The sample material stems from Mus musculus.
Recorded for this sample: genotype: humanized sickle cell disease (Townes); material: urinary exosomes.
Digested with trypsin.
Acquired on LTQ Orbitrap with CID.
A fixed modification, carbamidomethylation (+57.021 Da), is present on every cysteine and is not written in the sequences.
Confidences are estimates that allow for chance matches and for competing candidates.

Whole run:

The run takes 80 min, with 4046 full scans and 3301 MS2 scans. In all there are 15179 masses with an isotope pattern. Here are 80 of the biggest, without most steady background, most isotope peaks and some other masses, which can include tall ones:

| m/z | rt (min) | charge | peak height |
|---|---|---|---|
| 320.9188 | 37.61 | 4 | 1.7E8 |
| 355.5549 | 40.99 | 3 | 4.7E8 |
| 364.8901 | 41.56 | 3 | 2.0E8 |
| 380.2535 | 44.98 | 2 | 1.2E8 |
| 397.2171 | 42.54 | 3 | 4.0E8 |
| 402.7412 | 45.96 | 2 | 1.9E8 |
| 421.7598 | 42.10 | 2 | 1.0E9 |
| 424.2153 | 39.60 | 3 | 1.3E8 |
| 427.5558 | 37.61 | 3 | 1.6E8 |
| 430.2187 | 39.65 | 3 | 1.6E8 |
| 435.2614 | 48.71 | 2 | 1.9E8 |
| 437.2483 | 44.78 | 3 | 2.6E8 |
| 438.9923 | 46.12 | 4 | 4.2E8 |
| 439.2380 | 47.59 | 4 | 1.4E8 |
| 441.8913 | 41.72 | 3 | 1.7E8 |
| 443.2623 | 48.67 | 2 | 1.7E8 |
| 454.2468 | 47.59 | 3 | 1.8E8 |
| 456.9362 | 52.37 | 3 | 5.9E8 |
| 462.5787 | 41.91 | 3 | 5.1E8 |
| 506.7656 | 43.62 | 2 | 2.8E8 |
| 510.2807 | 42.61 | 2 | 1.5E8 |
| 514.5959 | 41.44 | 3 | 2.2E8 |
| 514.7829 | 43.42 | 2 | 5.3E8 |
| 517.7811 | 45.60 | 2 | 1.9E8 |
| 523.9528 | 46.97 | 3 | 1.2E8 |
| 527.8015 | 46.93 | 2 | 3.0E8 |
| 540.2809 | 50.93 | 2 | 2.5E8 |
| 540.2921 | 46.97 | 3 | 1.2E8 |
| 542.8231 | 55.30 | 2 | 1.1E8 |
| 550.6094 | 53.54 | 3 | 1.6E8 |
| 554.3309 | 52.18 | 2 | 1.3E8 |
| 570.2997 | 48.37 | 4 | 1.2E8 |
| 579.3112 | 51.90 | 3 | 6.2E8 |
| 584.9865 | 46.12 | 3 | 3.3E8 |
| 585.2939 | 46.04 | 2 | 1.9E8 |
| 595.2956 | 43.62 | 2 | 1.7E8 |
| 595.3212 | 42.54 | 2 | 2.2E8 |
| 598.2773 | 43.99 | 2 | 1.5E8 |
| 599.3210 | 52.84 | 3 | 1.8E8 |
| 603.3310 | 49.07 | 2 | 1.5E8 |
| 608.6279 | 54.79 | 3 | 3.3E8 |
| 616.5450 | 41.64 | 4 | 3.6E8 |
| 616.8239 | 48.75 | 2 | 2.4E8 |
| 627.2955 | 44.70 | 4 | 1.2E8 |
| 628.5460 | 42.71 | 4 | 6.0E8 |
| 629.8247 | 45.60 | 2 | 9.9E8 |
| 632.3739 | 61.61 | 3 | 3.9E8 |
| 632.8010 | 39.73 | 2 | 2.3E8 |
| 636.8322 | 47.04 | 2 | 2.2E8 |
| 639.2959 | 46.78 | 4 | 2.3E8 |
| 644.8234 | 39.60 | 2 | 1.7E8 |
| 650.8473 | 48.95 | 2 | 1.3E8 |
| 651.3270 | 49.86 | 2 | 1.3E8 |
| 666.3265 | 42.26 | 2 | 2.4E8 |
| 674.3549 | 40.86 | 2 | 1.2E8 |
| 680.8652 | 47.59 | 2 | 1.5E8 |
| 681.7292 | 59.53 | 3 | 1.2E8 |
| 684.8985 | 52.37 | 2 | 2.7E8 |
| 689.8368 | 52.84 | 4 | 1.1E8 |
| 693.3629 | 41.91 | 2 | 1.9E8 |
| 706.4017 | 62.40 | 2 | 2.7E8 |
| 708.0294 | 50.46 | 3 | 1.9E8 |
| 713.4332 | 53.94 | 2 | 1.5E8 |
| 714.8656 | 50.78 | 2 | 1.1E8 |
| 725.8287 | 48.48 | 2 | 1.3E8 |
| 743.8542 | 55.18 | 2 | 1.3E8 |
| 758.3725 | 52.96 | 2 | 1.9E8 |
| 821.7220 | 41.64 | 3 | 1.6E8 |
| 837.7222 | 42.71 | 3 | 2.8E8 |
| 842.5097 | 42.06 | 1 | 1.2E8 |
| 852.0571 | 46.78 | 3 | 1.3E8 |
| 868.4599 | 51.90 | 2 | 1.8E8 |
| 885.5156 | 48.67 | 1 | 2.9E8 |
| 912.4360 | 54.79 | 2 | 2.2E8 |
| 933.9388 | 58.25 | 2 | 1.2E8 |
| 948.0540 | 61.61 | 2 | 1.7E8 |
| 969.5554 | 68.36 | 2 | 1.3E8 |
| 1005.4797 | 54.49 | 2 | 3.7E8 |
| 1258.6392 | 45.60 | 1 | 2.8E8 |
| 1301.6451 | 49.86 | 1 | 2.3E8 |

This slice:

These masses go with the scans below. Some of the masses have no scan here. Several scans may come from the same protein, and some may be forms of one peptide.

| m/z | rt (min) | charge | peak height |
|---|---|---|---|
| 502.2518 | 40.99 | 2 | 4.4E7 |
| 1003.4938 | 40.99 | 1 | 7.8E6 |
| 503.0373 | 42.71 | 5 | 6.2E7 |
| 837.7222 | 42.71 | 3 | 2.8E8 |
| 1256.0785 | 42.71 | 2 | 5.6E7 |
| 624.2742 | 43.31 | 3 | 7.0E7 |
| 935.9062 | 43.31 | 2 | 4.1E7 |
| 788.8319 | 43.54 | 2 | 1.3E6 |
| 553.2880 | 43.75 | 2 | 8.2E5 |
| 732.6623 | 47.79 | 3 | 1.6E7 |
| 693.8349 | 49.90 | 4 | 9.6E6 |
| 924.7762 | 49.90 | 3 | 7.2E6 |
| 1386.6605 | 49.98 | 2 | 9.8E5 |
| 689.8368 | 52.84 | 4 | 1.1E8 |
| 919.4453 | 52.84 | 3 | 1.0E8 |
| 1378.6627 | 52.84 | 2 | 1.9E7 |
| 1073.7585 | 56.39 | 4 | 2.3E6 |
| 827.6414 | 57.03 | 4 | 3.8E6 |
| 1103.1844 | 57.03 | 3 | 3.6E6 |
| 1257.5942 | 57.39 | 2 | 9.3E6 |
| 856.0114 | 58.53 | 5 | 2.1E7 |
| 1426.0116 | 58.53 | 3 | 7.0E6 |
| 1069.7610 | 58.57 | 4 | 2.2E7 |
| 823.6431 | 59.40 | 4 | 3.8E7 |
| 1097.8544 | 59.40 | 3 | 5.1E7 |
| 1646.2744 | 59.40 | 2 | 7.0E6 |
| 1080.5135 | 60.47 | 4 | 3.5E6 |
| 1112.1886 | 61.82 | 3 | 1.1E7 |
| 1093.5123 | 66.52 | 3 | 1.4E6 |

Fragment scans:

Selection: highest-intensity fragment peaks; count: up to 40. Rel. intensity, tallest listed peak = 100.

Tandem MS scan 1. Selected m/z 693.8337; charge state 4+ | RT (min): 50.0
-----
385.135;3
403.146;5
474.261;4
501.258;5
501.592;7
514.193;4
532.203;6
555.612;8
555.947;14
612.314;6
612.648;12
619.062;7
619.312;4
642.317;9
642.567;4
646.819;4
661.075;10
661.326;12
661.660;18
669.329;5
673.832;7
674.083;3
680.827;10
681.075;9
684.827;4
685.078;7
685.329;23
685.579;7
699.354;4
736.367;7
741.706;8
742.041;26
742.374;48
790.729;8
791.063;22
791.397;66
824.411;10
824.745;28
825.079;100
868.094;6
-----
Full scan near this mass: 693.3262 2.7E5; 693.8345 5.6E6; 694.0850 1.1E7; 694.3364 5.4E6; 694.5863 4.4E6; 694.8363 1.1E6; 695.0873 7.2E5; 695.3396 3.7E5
Ion assignments:
| m/z | ion |
|---|---|
| 742.374 | y13-H2O^2+ |
| 824.745 | y21^3+ isotope |
| 791.063 | y20^3+ isotope |
| 661.660 | y17^3+ isotope |
| 555.947 | y14^3+ isotope |
| 661.326 | y17^3+ |
| 612.648 | y16^3+ isotope |
| 824.411 | y21^3+ |
| 741.706 | y19^3+ |
| 790.729 | y20^3+ |
| 555.612 | y14^3+ |
| 501.592 | y13^3+ isotope |
| 612.314 | y16^3+ |
| 532.203 | b5-H2O |
| 501.258 | y13^3+ |
| 403.146 | b4 |
| 474.261 | y8^2+ |
| 385.135 | b4-H2O |
Proposed peptide: DGETFQLM[Oxidation]GLYGREPDLSSDIKER (probable, 90%)
From: Major urinary protein 11 (Mup11, P04938) (or a close relative)

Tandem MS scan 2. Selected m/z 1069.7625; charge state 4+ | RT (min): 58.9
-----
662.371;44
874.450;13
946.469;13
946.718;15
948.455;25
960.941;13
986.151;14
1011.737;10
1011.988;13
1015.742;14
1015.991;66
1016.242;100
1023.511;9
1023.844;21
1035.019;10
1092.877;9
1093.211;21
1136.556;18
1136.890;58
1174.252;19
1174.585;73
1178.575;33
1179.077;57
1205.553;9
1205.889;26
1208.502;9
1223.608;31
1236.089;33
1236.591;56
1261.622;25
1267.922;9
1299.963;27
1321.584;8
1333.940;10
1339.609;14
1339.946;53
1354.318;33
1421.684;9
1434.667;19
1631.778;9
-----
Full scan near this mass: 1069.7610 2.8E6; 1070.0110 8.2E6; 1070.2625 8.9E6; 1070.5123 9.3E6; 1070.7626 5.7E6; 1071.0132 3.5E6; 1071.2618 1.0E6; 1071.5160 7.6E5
Ion assignments:
| m/z | ion |
|---|---|
| 1016.242 | y35^4+ 2nd isotope |
| 1174.585 | y31^3+ isotope |
| 1015.991 | y35^4+ isotope |
| 1136.890 | y30^3+ isotope |
| 1179.077 | y21^2+ isotope |
| 1236.591 | y22^2+ isotope |
| 1339.946 | b35^3+ isotope |
| 662.371 | y6 |
| 1178.575 | y21^2+ |
| 1236.089 | y22^2+ |
| 1205.889 | b31^3+ isotope |
| 1093.211 | y29^3+ isotope |
| 1023.844 | y27^3+ isotope |
| 1174.252 | y31^3+ |
| 1434.667 | b12 |
| 1136.556 | y30^3+ |
| 1015.742 | y35^4+ |
| 1339.609 | b35^3+ |
| 874.450 | y8 |
| 960.941 | b16^2+ |
| 1035.019 | y18^2+ |
| 1421.684 | y25^2+ |
| 1208.502 | b10 |
| 1205.553 | b31^3+ |
| 1023.511 | y27^3+ |
| 1092.877 | y29^3+ |
| 1321.584 | b11 |
Proposed peptide: TDYDNFLMAHLINEKDGETFQLMGLYGREPDLSSDIK (probable, 90%)
From: Major urinary protein 11 (Mup11, P04938) (or a close relative)

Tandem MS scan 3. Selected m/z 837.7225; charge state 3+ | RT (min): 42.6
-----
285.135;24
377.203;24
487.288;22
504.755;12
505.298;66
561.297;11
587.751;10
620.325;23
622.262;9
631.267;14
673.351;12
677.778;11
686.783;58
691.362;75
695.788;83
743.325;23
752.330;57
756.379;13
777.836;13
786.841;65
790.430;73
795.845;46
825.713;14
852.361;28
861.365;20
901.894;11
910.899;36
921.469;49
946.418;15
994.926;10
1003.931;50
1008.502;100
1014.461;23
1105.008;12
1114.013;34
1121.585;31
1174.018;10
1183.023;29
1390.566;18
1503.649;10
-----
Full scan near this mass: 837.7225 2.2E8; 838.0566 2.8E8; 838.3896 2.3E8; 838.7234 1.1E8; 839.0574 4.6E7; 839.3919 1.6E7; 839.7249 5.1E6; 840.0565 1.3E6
Ion assignments:
| m/z | ion |
|---|---|
| 1008.502 | y9 |
| 695.788 | b11^2+ |
| 691.362 | y6 |
| 790.430 | y7 |
| 505.298 | y4 |
| 786.841 | b13-H2O^2+ |
| 686.783 | b11-H2O^2+ |
| 752.330 | b12^2+ |
| 1003.931 | b17^2+ |
| 921.469 | y8 |
| 795.845 | b13^2+ |
| 910.899 | b15^2+ |
| 1114.013 | y19^2+ |
| 1121.585 | y10 |
| 1183.023 | b20^2+ |
| 852.361 | b14-H2O^2+ |
| 377.203 | y3 |
| 285.135 | b2 |
| 743.325 | b12-H2O^2+ |
| 1014.461 | b8 |
| 620.325 | y5 |
| 487.288 | y4-H2O |
| 861.365 | b14^2+ |
| 1390.566 | b11 |
| 946.418 | b16^2+ |
| 631.267 | b10^2+ |
| 756.379 | b6 |
| 1105.008 | y19-H2O^2+ |
| 504.755 | y9^2+ |
| 673.351 | y6-H2O |
| 561.297 | y10^2+ |
| 901.894 | b15-H2O^2+ |
| 587.751 | b9^2+ |
| 994.926 | b17-H2O^2+ |
| 1174.018 | b20-H2O^2+ |
| 1503.649 | b12 |
| 622.262 | b10-H2O^2+ |
Proposed peptide: FHTVRDEECSELSMVADKTEK (secure, 99%)
From: Major urinary protein 11 (Mup11, P04938) (or a close relative)

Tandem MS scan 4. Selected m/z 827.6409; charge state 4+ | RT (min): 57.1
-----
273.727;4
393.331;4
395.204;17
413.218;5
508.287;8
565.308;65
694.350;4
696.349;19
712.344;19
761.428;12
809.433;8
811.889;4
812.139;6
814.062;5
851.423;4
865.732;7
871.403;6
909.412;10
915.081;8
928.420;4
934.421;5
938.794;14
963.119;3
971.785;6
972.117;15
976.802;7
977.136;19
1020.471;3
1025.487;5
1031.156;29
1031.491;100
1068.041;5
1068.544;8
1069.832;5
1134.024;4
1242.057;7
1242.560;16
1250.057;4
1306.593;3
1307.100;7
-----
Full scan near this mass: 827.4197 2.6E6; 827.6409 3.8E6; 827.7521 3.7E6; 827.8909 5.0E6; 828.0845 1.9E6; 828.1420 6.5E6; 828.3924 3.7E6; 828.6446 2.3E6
Ion assignments:
| m/z | ion |
|---|---|
| 1031.491 | y26^3+ isotope |
| 565.308 | y5 |
| 1031.156 | y26^3+ |
| 696.349 | y6 |
| 977.136 | y25^3+ isotope |
| 395.204 | y3 |
| 972.117 | b25^3+ isotope |
| 508.287 | y4 |
| 915.081 | b23^3+ |
| 809.433 | y7 |
| 976.802 | y25^3+ |
| 1307.100 | b22^2+ isotope |
| 871.403 | b22^3+ |
| 971.785 | b25^3+ |
| 851.423 | y22^3+ |
| 1250.057 | b21^2+ |
| 1306.593 | b22^2+ |
Proposed peptide: TDYDNFLM[Oxidation]AHLINEKDGETFQLMGLYGR (probable, 85%)
From: Major urinary protein 11 (Mup11, P04938) (or a close relative)

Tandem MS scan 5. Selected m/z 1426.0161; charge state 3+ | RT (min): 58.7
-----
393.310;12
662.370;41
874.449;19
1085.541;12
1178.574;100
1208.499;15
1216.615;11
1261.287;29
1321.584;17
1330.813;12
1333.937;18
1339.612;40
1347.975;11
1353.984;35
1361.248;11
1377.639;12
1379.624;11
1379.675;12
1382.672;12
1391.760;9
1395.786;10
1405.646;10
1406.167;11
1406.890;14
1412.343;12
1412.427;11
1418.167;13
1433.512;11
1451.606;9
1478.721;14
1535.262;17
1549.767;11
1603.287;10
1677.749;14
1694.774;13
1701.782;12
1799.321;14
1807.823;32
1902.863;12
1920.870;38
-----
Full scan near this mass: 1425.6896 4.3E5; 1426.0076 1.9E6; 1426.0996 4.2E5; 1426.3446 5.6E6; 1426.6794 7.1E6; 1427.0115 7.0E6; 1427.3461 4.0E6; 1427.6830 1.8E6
The same neutral mass as scan 2, at another charge and at about the same time. The peaks in common include scan 2's b10, b11, y6, y8 and y21^2+.
Ion assignments:
| m/z | ion |
|---|---|
| 1178.574 | y21^2+ |
| 662.370 | y6 |
| 1920.870 | b16 |
| 1353.984 | y35^3+ |
| 1807.823 | b31^2+ |
| 874.449 | y8 |
| 1321.584 | b11 |
| 1208.499 | b10 |
| 1799.321 | b31-NH3^2+ |
| 1677.749 | b14 |
| 1085.541 | y19^2+ |
| 1701.782 | b29^2+ |
| 1379.675 | y12 |
| 1902.863 | b16-H2O |
| 1216.615 | y11 |
| 1549.767 | y14 |
| 1603.287 | y28^2+ |
Proposed peptide: TDYDNFLMAHLINEKDGETFQLMGLYGREPDLSSDIK (probable, 90%)
From: Major urinary protein 11 (Mup11, P04938) (or a close relative)

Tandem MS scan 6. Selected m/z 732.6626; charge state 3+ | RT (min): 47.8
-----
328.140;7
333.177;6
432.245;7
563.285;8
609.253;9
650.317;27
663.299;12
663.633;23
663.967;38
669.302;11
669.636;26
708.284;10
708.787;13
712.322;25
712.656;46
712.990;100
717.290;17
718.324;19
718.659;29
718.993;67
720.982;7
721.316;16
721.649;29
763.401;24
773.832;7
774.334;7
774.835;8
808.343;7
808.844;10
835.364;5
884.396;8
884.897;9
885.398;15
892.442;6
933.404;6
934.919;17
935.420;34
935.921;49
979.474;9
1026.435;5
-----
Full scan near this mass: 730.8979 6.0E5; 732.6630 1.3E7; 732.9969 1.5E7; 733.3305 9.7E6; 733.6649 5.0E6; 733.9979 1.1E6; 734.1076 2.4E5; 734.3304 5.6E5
Ion assignments:
| m/z | ion |
|---|---|
| 935.921 | y16^2+ 2nd isotope |
| 935.420 | y16^2+ isotope |
| 650.317 | y6 |
| 669.636 | y17^3+ isotope |
| 763.401 | y7 |
| 717.290 | b11^2+ |
| 934.919 | y16^2+ |
| 885.398 | y15^2+ 2nd isotope |
| 708.787 | b11-H2O^2+ isotope |
| 669.302 | y17^3+ |
| 808.844 | b13-H2O^2+ isotope |
| 708.284 | b11-H2O^2+ |
| 884.897 | y15^2+ isotope |
| 979.474 | y9 |
| 609.253 | b9^2+ |
| 563.285 | y5 |
| 774.835 | b12^2+ 2nd isotope |
| 884.396 | y15^2+ |
| 774.334 | b12^2+ isotope |
| 773.832 | b12^2+ |
| 432.245 | y4 |
| 328.140 | b2 |
| 808.343 | b13-H2O^2+ |
| 333.177 | y3 |
| 892.442 | y8 |
Proposed peptide: [Carbamyl]-FHTVRDEECSELSMVADK (favoured, 80%)
From: Major urinary protein 11 (Mup11, P04938) (or a close relative), if the peptide is right

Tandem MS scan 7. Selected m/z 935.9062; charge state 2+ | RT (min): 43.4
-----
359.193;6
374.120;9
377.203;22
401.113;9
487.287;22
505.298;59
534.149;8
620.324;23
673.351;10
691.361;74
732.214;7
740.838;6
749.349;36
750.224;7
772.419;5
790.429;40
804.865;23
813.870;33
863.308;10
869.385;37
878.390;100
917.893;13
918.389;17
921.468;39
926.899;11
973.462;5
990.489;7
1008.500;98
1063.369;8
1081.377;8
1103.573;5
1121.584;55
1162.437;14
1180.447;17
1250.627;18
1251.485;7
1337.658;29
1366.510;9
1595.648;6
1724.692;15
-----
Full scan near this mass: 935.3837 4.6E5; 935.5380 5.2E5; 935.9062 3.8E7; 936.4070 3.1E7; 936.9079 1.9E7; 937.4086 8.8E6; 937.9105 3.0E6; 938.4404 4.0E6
Relative to scan 3, this peptide measures about 640.35 Da lighter. The peaks in common include scan 3's y3, y4, y5, y6, y7, y8, y9 and y10. Moved by the same mass: scan 3's b8 to 374.120 (b3 here), b11 to 750.224 (b6 here), b12 to 863.308 (b7 here).
Ion assignments:
| m/z | ion |
|---|---|
| 878.390 | y15^2+ |
| 1008.500 | y9 |
| 691.361 | y6 |
| 505.298 | y4 |
| 1121.584 | y10 |
| 790.429 | y7 |
| 921.468 | y8 |
| 869.385 | y15-H2O^2+ |
| 749.349 | y13^2+ |
| 813.870 | y14^2+ |
| 1337.658 | y12 |
| 620.324 | y5 |
| 804.865 | y14-H2O^2+ |
| 487.287 | y4-H2O |
| 377.203 | y3 |
| 1250.627 | y11 |
| 1180.447 | b10 |
| 1724.692 | b15 |
| 1162.437 | b10-H2O |
| 926.899 | prec-H2O^2+ |
| 863.308 | b7 |
| 673.351 | y6-H2O |
| 1366.510 | b12 |
| 374.120 | b3 |
| 1063.369 | b9-H2O |
| 534.149 | b4 |
| 1081.377 | b9 |
| 750.224 | b6 |
| 990.489 | y9-H2O |
| 1251.485 | b11 |
| 732.214 | b6-H2O |
| 1595.648 | b14 |
| 740.838 | y13-NH3^2+ |
| 359.193 | y3-H2O |
| 772.419 | y7-H2O |
| 1103.573 | y10-H2O |
Proposed peptide: DEECSELSMVADKTEK (secure, 99%)
From: Major urinary protein 11 (Mup11, P04938) (or a close relative)

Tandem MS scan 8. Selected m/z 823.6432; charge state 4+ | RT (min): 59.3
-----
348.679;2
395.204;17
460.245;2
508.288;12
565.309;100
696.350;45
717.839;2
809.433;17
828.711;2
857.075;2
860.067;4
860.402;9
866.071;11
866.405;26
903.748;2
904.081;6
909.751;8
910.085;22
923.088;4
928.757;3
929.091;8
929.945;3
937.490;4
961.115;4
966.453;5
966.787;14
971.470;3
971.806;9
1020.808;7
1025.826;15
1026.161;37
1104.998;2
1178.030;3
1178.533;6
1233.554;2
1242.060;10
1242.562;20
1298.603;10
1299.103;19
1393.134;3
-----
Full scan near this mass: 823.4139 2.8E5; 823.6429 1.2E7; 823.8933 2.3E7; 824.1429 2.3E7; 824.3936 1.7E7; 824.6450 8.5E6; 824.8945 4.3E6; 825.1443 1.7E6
Against scan 4, this peptide measures about 15.99 Da lighter. Shared peaks include that scan's y3, y4, y5, y6 and y7. Moved by the same mass, divided by the ion's charge: that scan's b21^2+ to 1242.060, b22^2+ to 1298.603, b22^3+ to 866.071, b23^3+ to 909.751, b25^3+ to 966.453.
Ion assignments:
| m/z | ion |
|---|---|
| 565.309 | y5 |
| 696.350 | y6 |
| 1026.161 | y26^3+ isotope |
| 866.405 | b22^3+ isotope |
| 910.085 | b23^3+ isotope |
| 1242.562 | b21^2+ isotope |
| 1299.103 | b22^2+ isotope |
| 395.204 | y3 |
| 809.433 | y7 |
| 1025.826 | y26^3+ |
| 966.787 | b25^3+ isotope |
| 508.288 | y4 |
| 866.071 | b22^3+ |
| 1242.060 | b21^2+ |
| 1298.603 | b22^2+ |
| 971.806 | y25^3+ isotope |
| 909.751 | b23^3+ |
| 929.091 | b24^3+ isotope |
| 1020.808 | b26^3+ |
| 1178.533 | b20^2+ isotope |
| 966.453 | b25^3+ |
| 937.490 | y8 |
| 1178.030 | b20^2+ |
| 971.470 | y25^3+ |
| 928.757 | b24^3+ |
| 348.679 | y6^2+ |
| 717.839 | b12^2+ |
| 1233.554 | b21-NH3^2+ |
Proposed peptide: TDYDNFLMAHLINEKDGETFQLMGLYGR (probable, 90%)
From: Major urinary protein 11 (Mup11, P04938) (or a close relative)

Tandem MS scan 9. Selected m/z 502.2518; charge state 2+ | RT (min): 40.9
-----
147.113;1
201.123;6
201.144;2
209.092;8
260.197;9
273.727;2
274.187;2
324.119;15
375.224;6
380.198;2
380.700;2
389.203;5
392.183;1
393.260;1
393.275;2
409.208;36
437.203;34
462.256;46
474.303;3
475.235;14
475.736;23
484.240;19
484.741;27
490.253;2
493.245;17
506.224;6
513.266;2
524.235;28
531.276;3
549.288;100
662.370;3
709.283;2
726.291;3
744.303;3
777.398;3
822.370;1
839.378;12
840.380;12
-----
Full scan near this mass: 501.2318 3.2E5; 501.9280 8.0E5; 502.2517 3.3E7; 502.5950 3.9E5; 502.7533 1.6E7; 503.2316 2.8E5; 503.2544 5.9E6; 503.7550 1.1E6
Ion assignments:
| m/z | ion |
|---|---|
| 549.288 | y5 |
| 462.256 | y4 |
| 437.203 | b4-H2O |
| 524.235 | b5-H2O |
| 493.245 | prec-H2O^2+ |
| 324.119 | b3-H2O |
| 840.380 | b8-H2O isotope |
| 839.378 | b8-H2O |
| 260.197 | y2 |
| 209.092 | b2-H2O |
| 375.224 | y3 |
| 201.123 | internal LS |
| 389.203 | y7^2+ |
| 662.370 | y6 |
| 777.398 | y7 |
| 744.303 | b7 |
| 531.276 | y5-H2O |
| 726.291 | b7-H2O |
| 380.198 | y7-H2O^2+ |
| 147.113 | y1 |
Proposed peptide: EPDLSSDIK (secure, 99%)
From: Major urinary protein 11 (Mup11, P04938) (or a close relative)

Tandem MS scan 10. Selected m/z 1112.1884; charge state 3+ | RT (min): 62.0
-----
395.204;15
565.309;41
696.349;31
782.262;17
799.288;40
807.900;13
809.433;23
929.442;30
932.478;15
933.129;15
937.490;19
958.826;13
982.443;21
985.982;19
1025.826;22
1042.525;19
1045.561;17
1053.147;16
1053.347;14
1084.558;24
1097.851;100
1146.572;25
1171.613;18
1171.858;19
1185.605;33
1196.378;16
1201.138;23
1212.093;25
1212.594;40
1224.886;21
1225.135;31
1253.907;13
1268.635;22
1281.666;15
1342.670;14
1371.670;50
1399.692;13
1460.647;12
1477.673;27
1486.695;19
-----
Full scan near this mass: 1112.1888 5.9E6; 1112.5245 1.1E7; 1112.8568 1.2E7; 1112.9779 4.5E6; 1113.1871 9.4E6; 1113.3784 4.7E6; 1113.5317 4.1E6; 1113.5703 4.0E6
Ion assignments:
| m/z | ion |
|---|---|
| 1371.670 | y12 |
| 565.309 | y5 |
| 1212.594 | y21^2+ isotope |
| 799.288 | b6 |
| 1185.605 | y10 |
| 696.349 | y6 |
| 929.442 | y16^2+ |
| 1477.673 | b12 |
| 1146.572 | y20^2+ |
| 1212.093 | y21^2+ |
| 1084.558 | y9 |
| 809.433 | y7 |
| 1025.826 | y26^3+ |
| 1268.635 | y22^2+ |
| 982.443 | b16^2+ |
| 1486.695 | y13 |
| 985.982 | y17^2+ |
| 937.490 | y8 |
| 1042.525 | y18^2+ |
| 782.262 | b6-NH3 |
| 395.204 | y3 |
| 807.900 | y14^2+ |
| 1460.647 | b12-NH3 |
Proposed peptide: [Carbamyl]-TDYDNFLMAHLINEKDGETFQLMGLYGR (uncertain, 40%)
From: Major urinary protein 11 (Mup11, P04938) (or a close relative), if the peptide is right

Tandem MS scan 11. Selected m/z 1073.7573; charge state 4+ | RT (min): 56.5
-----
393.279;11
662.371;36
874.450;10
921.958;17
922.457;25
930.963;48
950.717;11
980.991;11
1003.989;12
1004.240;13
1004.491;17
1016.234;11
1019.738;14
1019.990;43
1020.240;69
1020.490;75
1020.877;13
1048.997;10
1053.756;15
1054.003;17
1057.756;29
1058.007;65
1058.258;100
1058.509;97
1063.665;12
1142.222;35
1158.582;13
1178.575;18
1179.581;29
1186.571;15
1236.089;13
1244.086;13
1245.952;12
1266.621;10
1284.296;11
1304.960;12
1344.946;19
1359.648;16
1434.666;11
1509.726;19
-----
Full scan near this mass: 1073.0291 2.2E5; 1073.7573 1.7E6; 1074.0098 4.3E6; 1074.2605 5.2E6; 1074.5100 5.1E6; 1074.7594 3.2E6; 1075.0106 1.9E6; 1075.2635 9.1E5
Compared with scan 5, this peptide measures about 15.97 Da heavier. The peaks in common include that scan's y6 and y8. Moved by the same mass, divided by the ion's charge: scan 5's y21^2+ to 1186.571.
Ion assignments:
| m/z | ion |
|---|---|
| 1058.258 | prec-CH4SO^4+ 2nd isotope |
| 1058.509 | prec-CH4SO^4+ 3rd isotope |
| 1020.490 | y35^4+ 3rd isotope |
| 1020.240 | y35^4+ 2nd isotope |
| 1058.007 | prec-CH4SO^4+ isotope |
| 1019.990 | y35^4+ isotope |
| 662.371 | y6 |
| 1179.581 | y31^3+ |
| 1057.756 | prec-CH4SO^4+ |
| 1344.946 | b35^3+ |
| 1186.571 | y21^2+ |
| 1019.738 | y35^4+ |
| 1244.086 | y22^2+ |
| 1304.960 | y34^3+ |
| 1434.666 | b12 |
| 874.450 | y8 |
| 1266.621 | y33^3+ |
Proposed peptide: TDYDNFLMAHLINEKDGETFQLM[Oxidation]GLYGREPDLSSDIK (favoured, 75%); else TDYDNFLM[Oxidation]AHLINEKDGETFQLMGLYGREPDLSSDIK (outside chance, 15%)
Positional isomers that this scan does not fully resolve.
From: Major urinary protein 11 (Mup11, P04938) (or a close relative)

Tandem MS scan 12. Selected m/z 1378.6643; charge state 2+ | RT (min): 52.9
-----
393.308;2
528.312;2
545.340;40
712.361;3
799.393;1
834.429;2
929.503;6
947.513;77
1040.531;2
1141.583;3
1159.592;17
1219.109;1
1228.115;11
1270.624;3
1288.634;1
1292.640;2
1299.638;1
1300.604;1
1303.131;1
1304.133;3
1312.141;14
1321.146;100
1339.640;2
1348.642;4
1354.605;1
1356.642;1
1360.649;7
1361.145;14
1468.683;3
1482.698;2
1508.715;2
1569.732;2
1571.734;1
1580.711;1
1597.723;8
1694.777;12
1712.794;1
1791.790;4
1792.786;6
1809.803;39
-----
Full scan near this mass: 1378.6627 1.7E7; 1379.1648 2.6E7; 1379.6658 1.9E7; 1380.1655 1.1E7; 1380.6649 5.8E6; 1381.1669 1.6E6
Ion assignments:
| m/z | ion |
|---|---|
| 1321.146 | y23^2+ |
| 947.513 | y8 |
| 545.340 | y4 |
| 1809.803 | b16 |
| 1159.592 | y10 |
| 1312.141 | y23-H2O^2+ |
| 1694.777 | b15 |
| 1228.115 | y21^2+ |
| 1597.723 | b14 |
| 1792.786 | b16-NH3 |
| 929.503 | y8-H2O |
| 1791.790 | b16-H2O |
| 1141.583 | y10-H2O |
| 1468.683 | b13 |
| 1270.624 | y11-H2O |
| 1292.640 | y22^2+ |
| 528.312 | y4-NH3 |
| 834.429 | y7 |
| 1569.732 | a14 |
| 1219.109 | y21-H2O^2+ |
| 1580.711 | b14-NH3 |
| 1288.634 | y11 |
Proposed peptide: DGETFQLMGLYGREPDLSSDIKER (probable, 90%)
From: Major urinary protein 11 (Mup11, P04938) (or a close relative)

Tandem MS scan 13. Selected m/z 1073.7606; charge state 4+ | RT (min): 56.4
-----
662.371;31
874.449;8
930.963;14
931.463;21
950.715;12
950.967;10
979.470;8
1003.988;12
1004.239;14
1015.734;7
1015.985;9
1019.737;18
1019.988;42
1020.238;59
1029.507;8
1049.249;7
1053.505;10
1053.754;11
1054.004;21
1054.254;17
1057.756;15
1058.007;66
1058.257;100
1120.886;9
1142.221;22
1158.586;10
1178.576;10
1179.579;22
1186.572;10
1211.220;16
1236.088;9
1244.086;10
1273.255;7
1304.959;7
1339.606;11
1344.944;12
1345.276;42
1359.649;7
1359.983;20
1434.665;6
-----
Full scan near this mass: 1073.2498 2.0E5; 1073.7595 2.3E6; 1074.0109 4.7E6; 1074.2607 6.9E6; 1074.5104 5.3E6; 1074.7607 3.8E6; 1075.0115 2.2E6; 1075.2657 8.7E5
Ion assignments:
| m/z | ion |
|---|---|
| 1058.257 | prec-CH4SO^4+ 2nd isotope |
| 1058.007 | prec-CH4SO^4+ isotope |
| 1020.238 | y35^4+ 2nd isotope |
| 1345.276 | b35^3+ isotope |
| 1019.988 | y35^4+ isotope |
| 662.371 | y6 |
| 1179.579 | y31^3+ |
| 1019.737 | y35^4+ |
| 1057.756 | prec-CH4SO^4+ |
| 1344.944 | b35^3+ |
| 1186.572 | y21^2+ |
| 1244.086 | y22^2+ |
| 874.449 | y8 |
| 1304.959 | y34^3+ |
| 1434.665 | b12 |
Proposed peptide: TDYDNFLMAHLINEKDGETFQLM[Oxidation]GLYGREPDLSSDIK (uncertain, 50%); else TDYDNFLM[Oxidation]AHLINEKDGETFQLMGLYGREPDLSSDIK (outside chance, 10%)
Positional isomers that this scan does not fully resolve.
From: Major urinary protein 11 (Mup11, P04938) (or a close relative), if the peptide is right

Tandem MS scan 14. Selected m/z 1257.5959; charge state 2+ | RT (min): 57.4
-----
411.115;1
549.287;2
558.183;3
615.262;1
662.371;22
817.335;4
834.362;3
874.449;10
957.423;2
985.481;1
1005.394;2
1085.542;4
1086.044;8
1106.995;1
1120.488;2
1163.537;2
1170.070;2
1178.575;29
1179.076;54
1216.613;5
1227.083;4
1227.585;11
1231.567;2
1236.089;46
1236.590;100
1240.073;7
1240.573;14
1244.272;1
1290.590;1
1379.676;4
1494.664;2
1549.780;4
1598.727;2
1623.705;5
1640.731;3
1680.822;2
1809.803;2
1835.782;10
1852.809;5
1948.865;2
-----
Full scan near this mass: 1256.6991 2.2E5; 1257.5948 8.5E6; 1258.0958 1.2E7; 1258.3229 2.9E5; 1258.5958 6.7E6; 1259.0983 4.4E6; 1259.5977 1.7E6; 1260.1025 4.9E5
Ion assignments:
| m/z | ion |
|---|---|
| 1179.076 | y21^2+ isotope |
| 1178.575 | y21^2+ |
| 662.371 | y6 |
| 1835.782 | b16-NH3 |
| 874.449 | y8 |
| 1086.044 | y19^2+ isotope |
| 1216.613 | y11 |
| 1852.809 | b16 |
| 1623.705 | b14-NH3 |
| 1379.676 | y12 |
| 1085.542 | y19^2+ |
| 817.335 | b7-NH3 |
| 1549.780 | y14 |
| 1640.731 | b14 |
| 834.362 | b7 |
| 549.287 | y5 |
| 1948.865 | b17-NH3 |
| 1494.664 | b13-NH3 |
| 1005.394 | b9-NH3 |
| 1680.822 | y15 |
| 1170.070 | y21-NH3^2+ |
| 615.262 | internal PDLSSD |
| 985.481 | y9-H2O |
Proposed peptide: [Carbamyl]-DGETFQLMGLYGREPDLSSDIK (outside chance, 30%)
From: Major urinary protein 11 (Mup11, P04938) (or a close relative), if the peptide is right

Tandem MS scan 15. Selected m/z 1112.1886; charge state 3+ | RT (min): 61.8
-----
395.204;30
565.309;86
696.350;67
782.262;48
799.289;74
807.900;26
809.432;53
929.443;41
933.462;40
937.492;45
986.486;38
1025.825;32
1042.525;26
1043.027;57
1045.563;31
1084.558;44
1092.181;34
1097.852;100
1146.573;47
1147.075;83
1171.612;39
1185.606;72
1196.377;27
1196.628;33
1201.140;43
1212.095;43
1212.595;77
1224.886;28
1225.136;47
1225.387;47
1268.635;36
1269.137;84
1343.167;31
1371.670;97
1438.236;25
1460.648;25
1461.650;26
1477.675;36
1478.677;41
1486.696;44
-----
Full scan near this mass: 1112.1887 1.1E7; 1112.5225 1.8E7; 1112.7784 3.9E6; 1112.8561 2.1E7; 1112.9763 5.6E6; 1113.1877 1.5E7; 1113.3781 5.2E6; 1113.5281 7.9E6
Ion assignments: none
Proposed peptide: unassigned

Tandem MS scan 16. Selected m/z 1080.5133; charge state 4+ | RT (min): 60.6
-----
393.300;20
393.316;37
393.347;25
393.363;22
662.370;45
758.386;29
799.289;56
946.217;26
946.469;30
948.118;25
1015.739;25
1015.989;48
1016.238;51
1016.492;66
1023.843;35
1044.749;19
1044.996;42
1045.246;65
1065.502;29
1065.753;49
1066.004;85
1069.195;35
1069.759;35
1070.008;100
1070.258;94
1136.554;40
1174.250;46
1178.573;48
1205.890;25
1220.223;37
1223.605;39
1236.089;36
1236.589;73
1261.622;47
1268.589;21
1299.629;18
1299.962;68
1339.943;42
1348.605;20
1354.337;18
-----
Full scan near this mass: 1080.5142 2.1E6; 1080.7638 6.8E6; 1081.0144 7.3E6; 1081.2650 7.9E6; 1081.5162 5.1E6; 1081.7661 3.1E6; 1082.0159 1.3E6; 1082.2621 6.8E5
Ion assignments:
| m/z | ion |
|---|---|
| 1236.589 | y22^2+ isotope |
| 1299.962 | y34^3+ isotope |
| 1016.492 | y35^4+ 3rd isotope |
| 799.289 | b6 |
| 1016.238 | y35^4+ 2nd isotope |
| 1015.989 | y35^4+ isotope |
| 1178.573 | y21^2+ |
| 1174.250 | y31^3+ |
| 662.370 | y6 |
| 1136.554 | y30^3+ |
| 1236.089 | y22^2+ |
| 1069.195 | y28^3+ |
| 948.118 | y25^3+ |
| 1015.739 | y35^4+ |
| 1299.629 | y34^3+ |
Proposed peptide: [Carbamyl]-TDYDNFLMAHLINEKDGETFQLMGLYGREPDLSSDIK (outside chance, 30%)
From: Major urinary protein 11 (Mup11, P04938) (or a close relative), if the peptide is right

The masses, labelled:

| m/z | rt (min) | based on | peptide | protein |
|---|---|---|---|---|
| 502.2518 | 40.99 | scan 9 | EPDLSSDIK | Mup11 (or a close relative) |
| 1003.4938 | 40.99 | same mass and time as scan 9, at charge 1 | EPDLSSDIK | Mup11 (or a close relative) |
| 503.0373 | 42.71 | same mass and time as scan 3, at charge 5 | FHTVRDEECSELSMVADKTEK | Mup11 (or a close relative) |
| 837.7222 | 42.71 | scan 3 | FHTVRDEECSELSMVADKTEK | Mup11 (or a close relative) |
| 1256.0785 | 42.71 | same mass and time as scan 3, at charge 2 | FHTVRDEECSELSMVADKTEK | Mup11 (or a close relative) |
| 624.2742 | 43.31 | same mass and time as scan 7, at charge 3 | DEECSELSMVADKTEK | Mup11 (or a close relative) |
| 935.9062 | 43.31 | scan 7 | DEECSELSMVADKTEK | Mup11 (or a close relative) |
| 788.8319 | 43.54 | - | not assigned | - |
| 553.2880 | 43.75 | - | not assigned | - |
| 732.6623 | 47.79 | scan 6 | [Carbamyl]-FHTVRDEECSELSMVADK (uncertain) | Mup11 (or a close relative), if the peptide is right |
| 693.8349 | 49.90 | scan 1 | DGETFQLM[Oxidation]GLYGREPDLSSDIKER | Mup11 (or a close relative) |
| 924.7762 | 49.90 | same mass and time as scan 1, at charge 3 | DGETFQLM[Oxidation]GLYGREPDLSSDIKER | Mup11 (or a close relative) |
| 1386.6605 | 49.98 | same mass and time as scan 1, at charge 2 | DGETFQLM[Oxidation]GLYGREPDLSSDIKER | Mup11 (or a close relative) |
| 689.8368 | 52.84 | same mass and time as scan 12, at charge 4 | DGETFQLMGLYGREPDLSSDIKER | Mup11 (or a close relative) |
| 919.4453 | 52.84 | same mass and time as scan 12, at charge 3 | DGETFQLMGLYGREPDLSSDIKER | Mup11 (or a close relative) |
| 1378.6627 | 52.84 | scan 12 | DGETFQLMGLYGREPDLSSDIKER | Mup11 (or a close relative) |
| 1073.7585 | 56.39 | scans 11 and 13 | TDYDNFLMAHLINEKDGETFQLM[Oxidation]GLYGREPDLSSDIK (site uncertain) | Mup11 (or a close relative) |
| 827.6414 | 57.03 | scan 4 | TDYDNFLM[Oxidation]AHLINEKDGETFQLMGLYGR | Mup11 (or a close relative) |
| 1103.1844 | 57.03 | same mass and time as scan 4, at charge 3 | TDYDNFLM[Oxidation]AHLINEKDGETFQLMGLYGR | Mup11 (or a close relative) |
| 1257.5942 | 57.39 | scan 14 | [Carbamyl]-DGETFQLMGLYGREPDLSSDIK (only a guess) | Mup11 (or a close relative), if the peptide is right |
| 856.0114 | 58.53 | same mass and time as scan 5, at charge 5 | TDYDNFLMAHLINEKDGETFQLMGLYGREPDLSSDIK | Mup11 (or a close relative) |
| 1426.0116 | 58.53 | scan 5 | TDYDNFLMAHLINEKDGETFQLMGLYGREPDLSSDIK | Mup11 (or a close relative) |
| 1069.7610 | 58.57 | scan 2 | TDYDNFLMAHLINEKDGETFQLMGLYGREPDLSSDIK | Mup11 (or a close relative) |
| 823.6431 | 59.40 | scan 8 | TDYDNFLMAHLINEKDGETFQLMGLYGR | Mup11 (or a close relative) |
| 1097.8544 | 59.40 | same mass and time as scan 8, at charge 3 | TDYDNFLMAHLINEKDGETFQLMGLYGR | Mup11 (or a close relative) |
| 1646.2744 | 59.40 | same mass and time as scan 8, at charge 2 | TDYDNFLMAHLINEKDGETFQLMGLYGR | Mup11 (or a close relative) |
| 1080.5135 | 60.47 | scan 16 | [Carbamyl]-TDYDNFLMAHLINEKDGETFQLMGLYGREPDLSSDIK (only a guess) | Mup11 (or a close relative), if the peptide is right |
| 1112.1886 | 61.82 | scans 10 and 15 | [Carbamyl]-TDYDNFLMAHLINEKDGETFQLMGLYGR (only a guess) | Mup11 (or a close relative), if the peptide is right |
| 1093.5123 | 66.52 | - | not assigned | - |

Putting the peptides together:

- Scans 1, 2, 3, 4, 5, 7, 8, 9, 11 and 12: 6 peptides of Major urinary protein 11 (Mup11, P04938). These scans cover residues 75-95 and 114-152 of its 181 residues. Each could also come from a close relative. Scans 6, 10, 13, 14 and 16 may belong here too.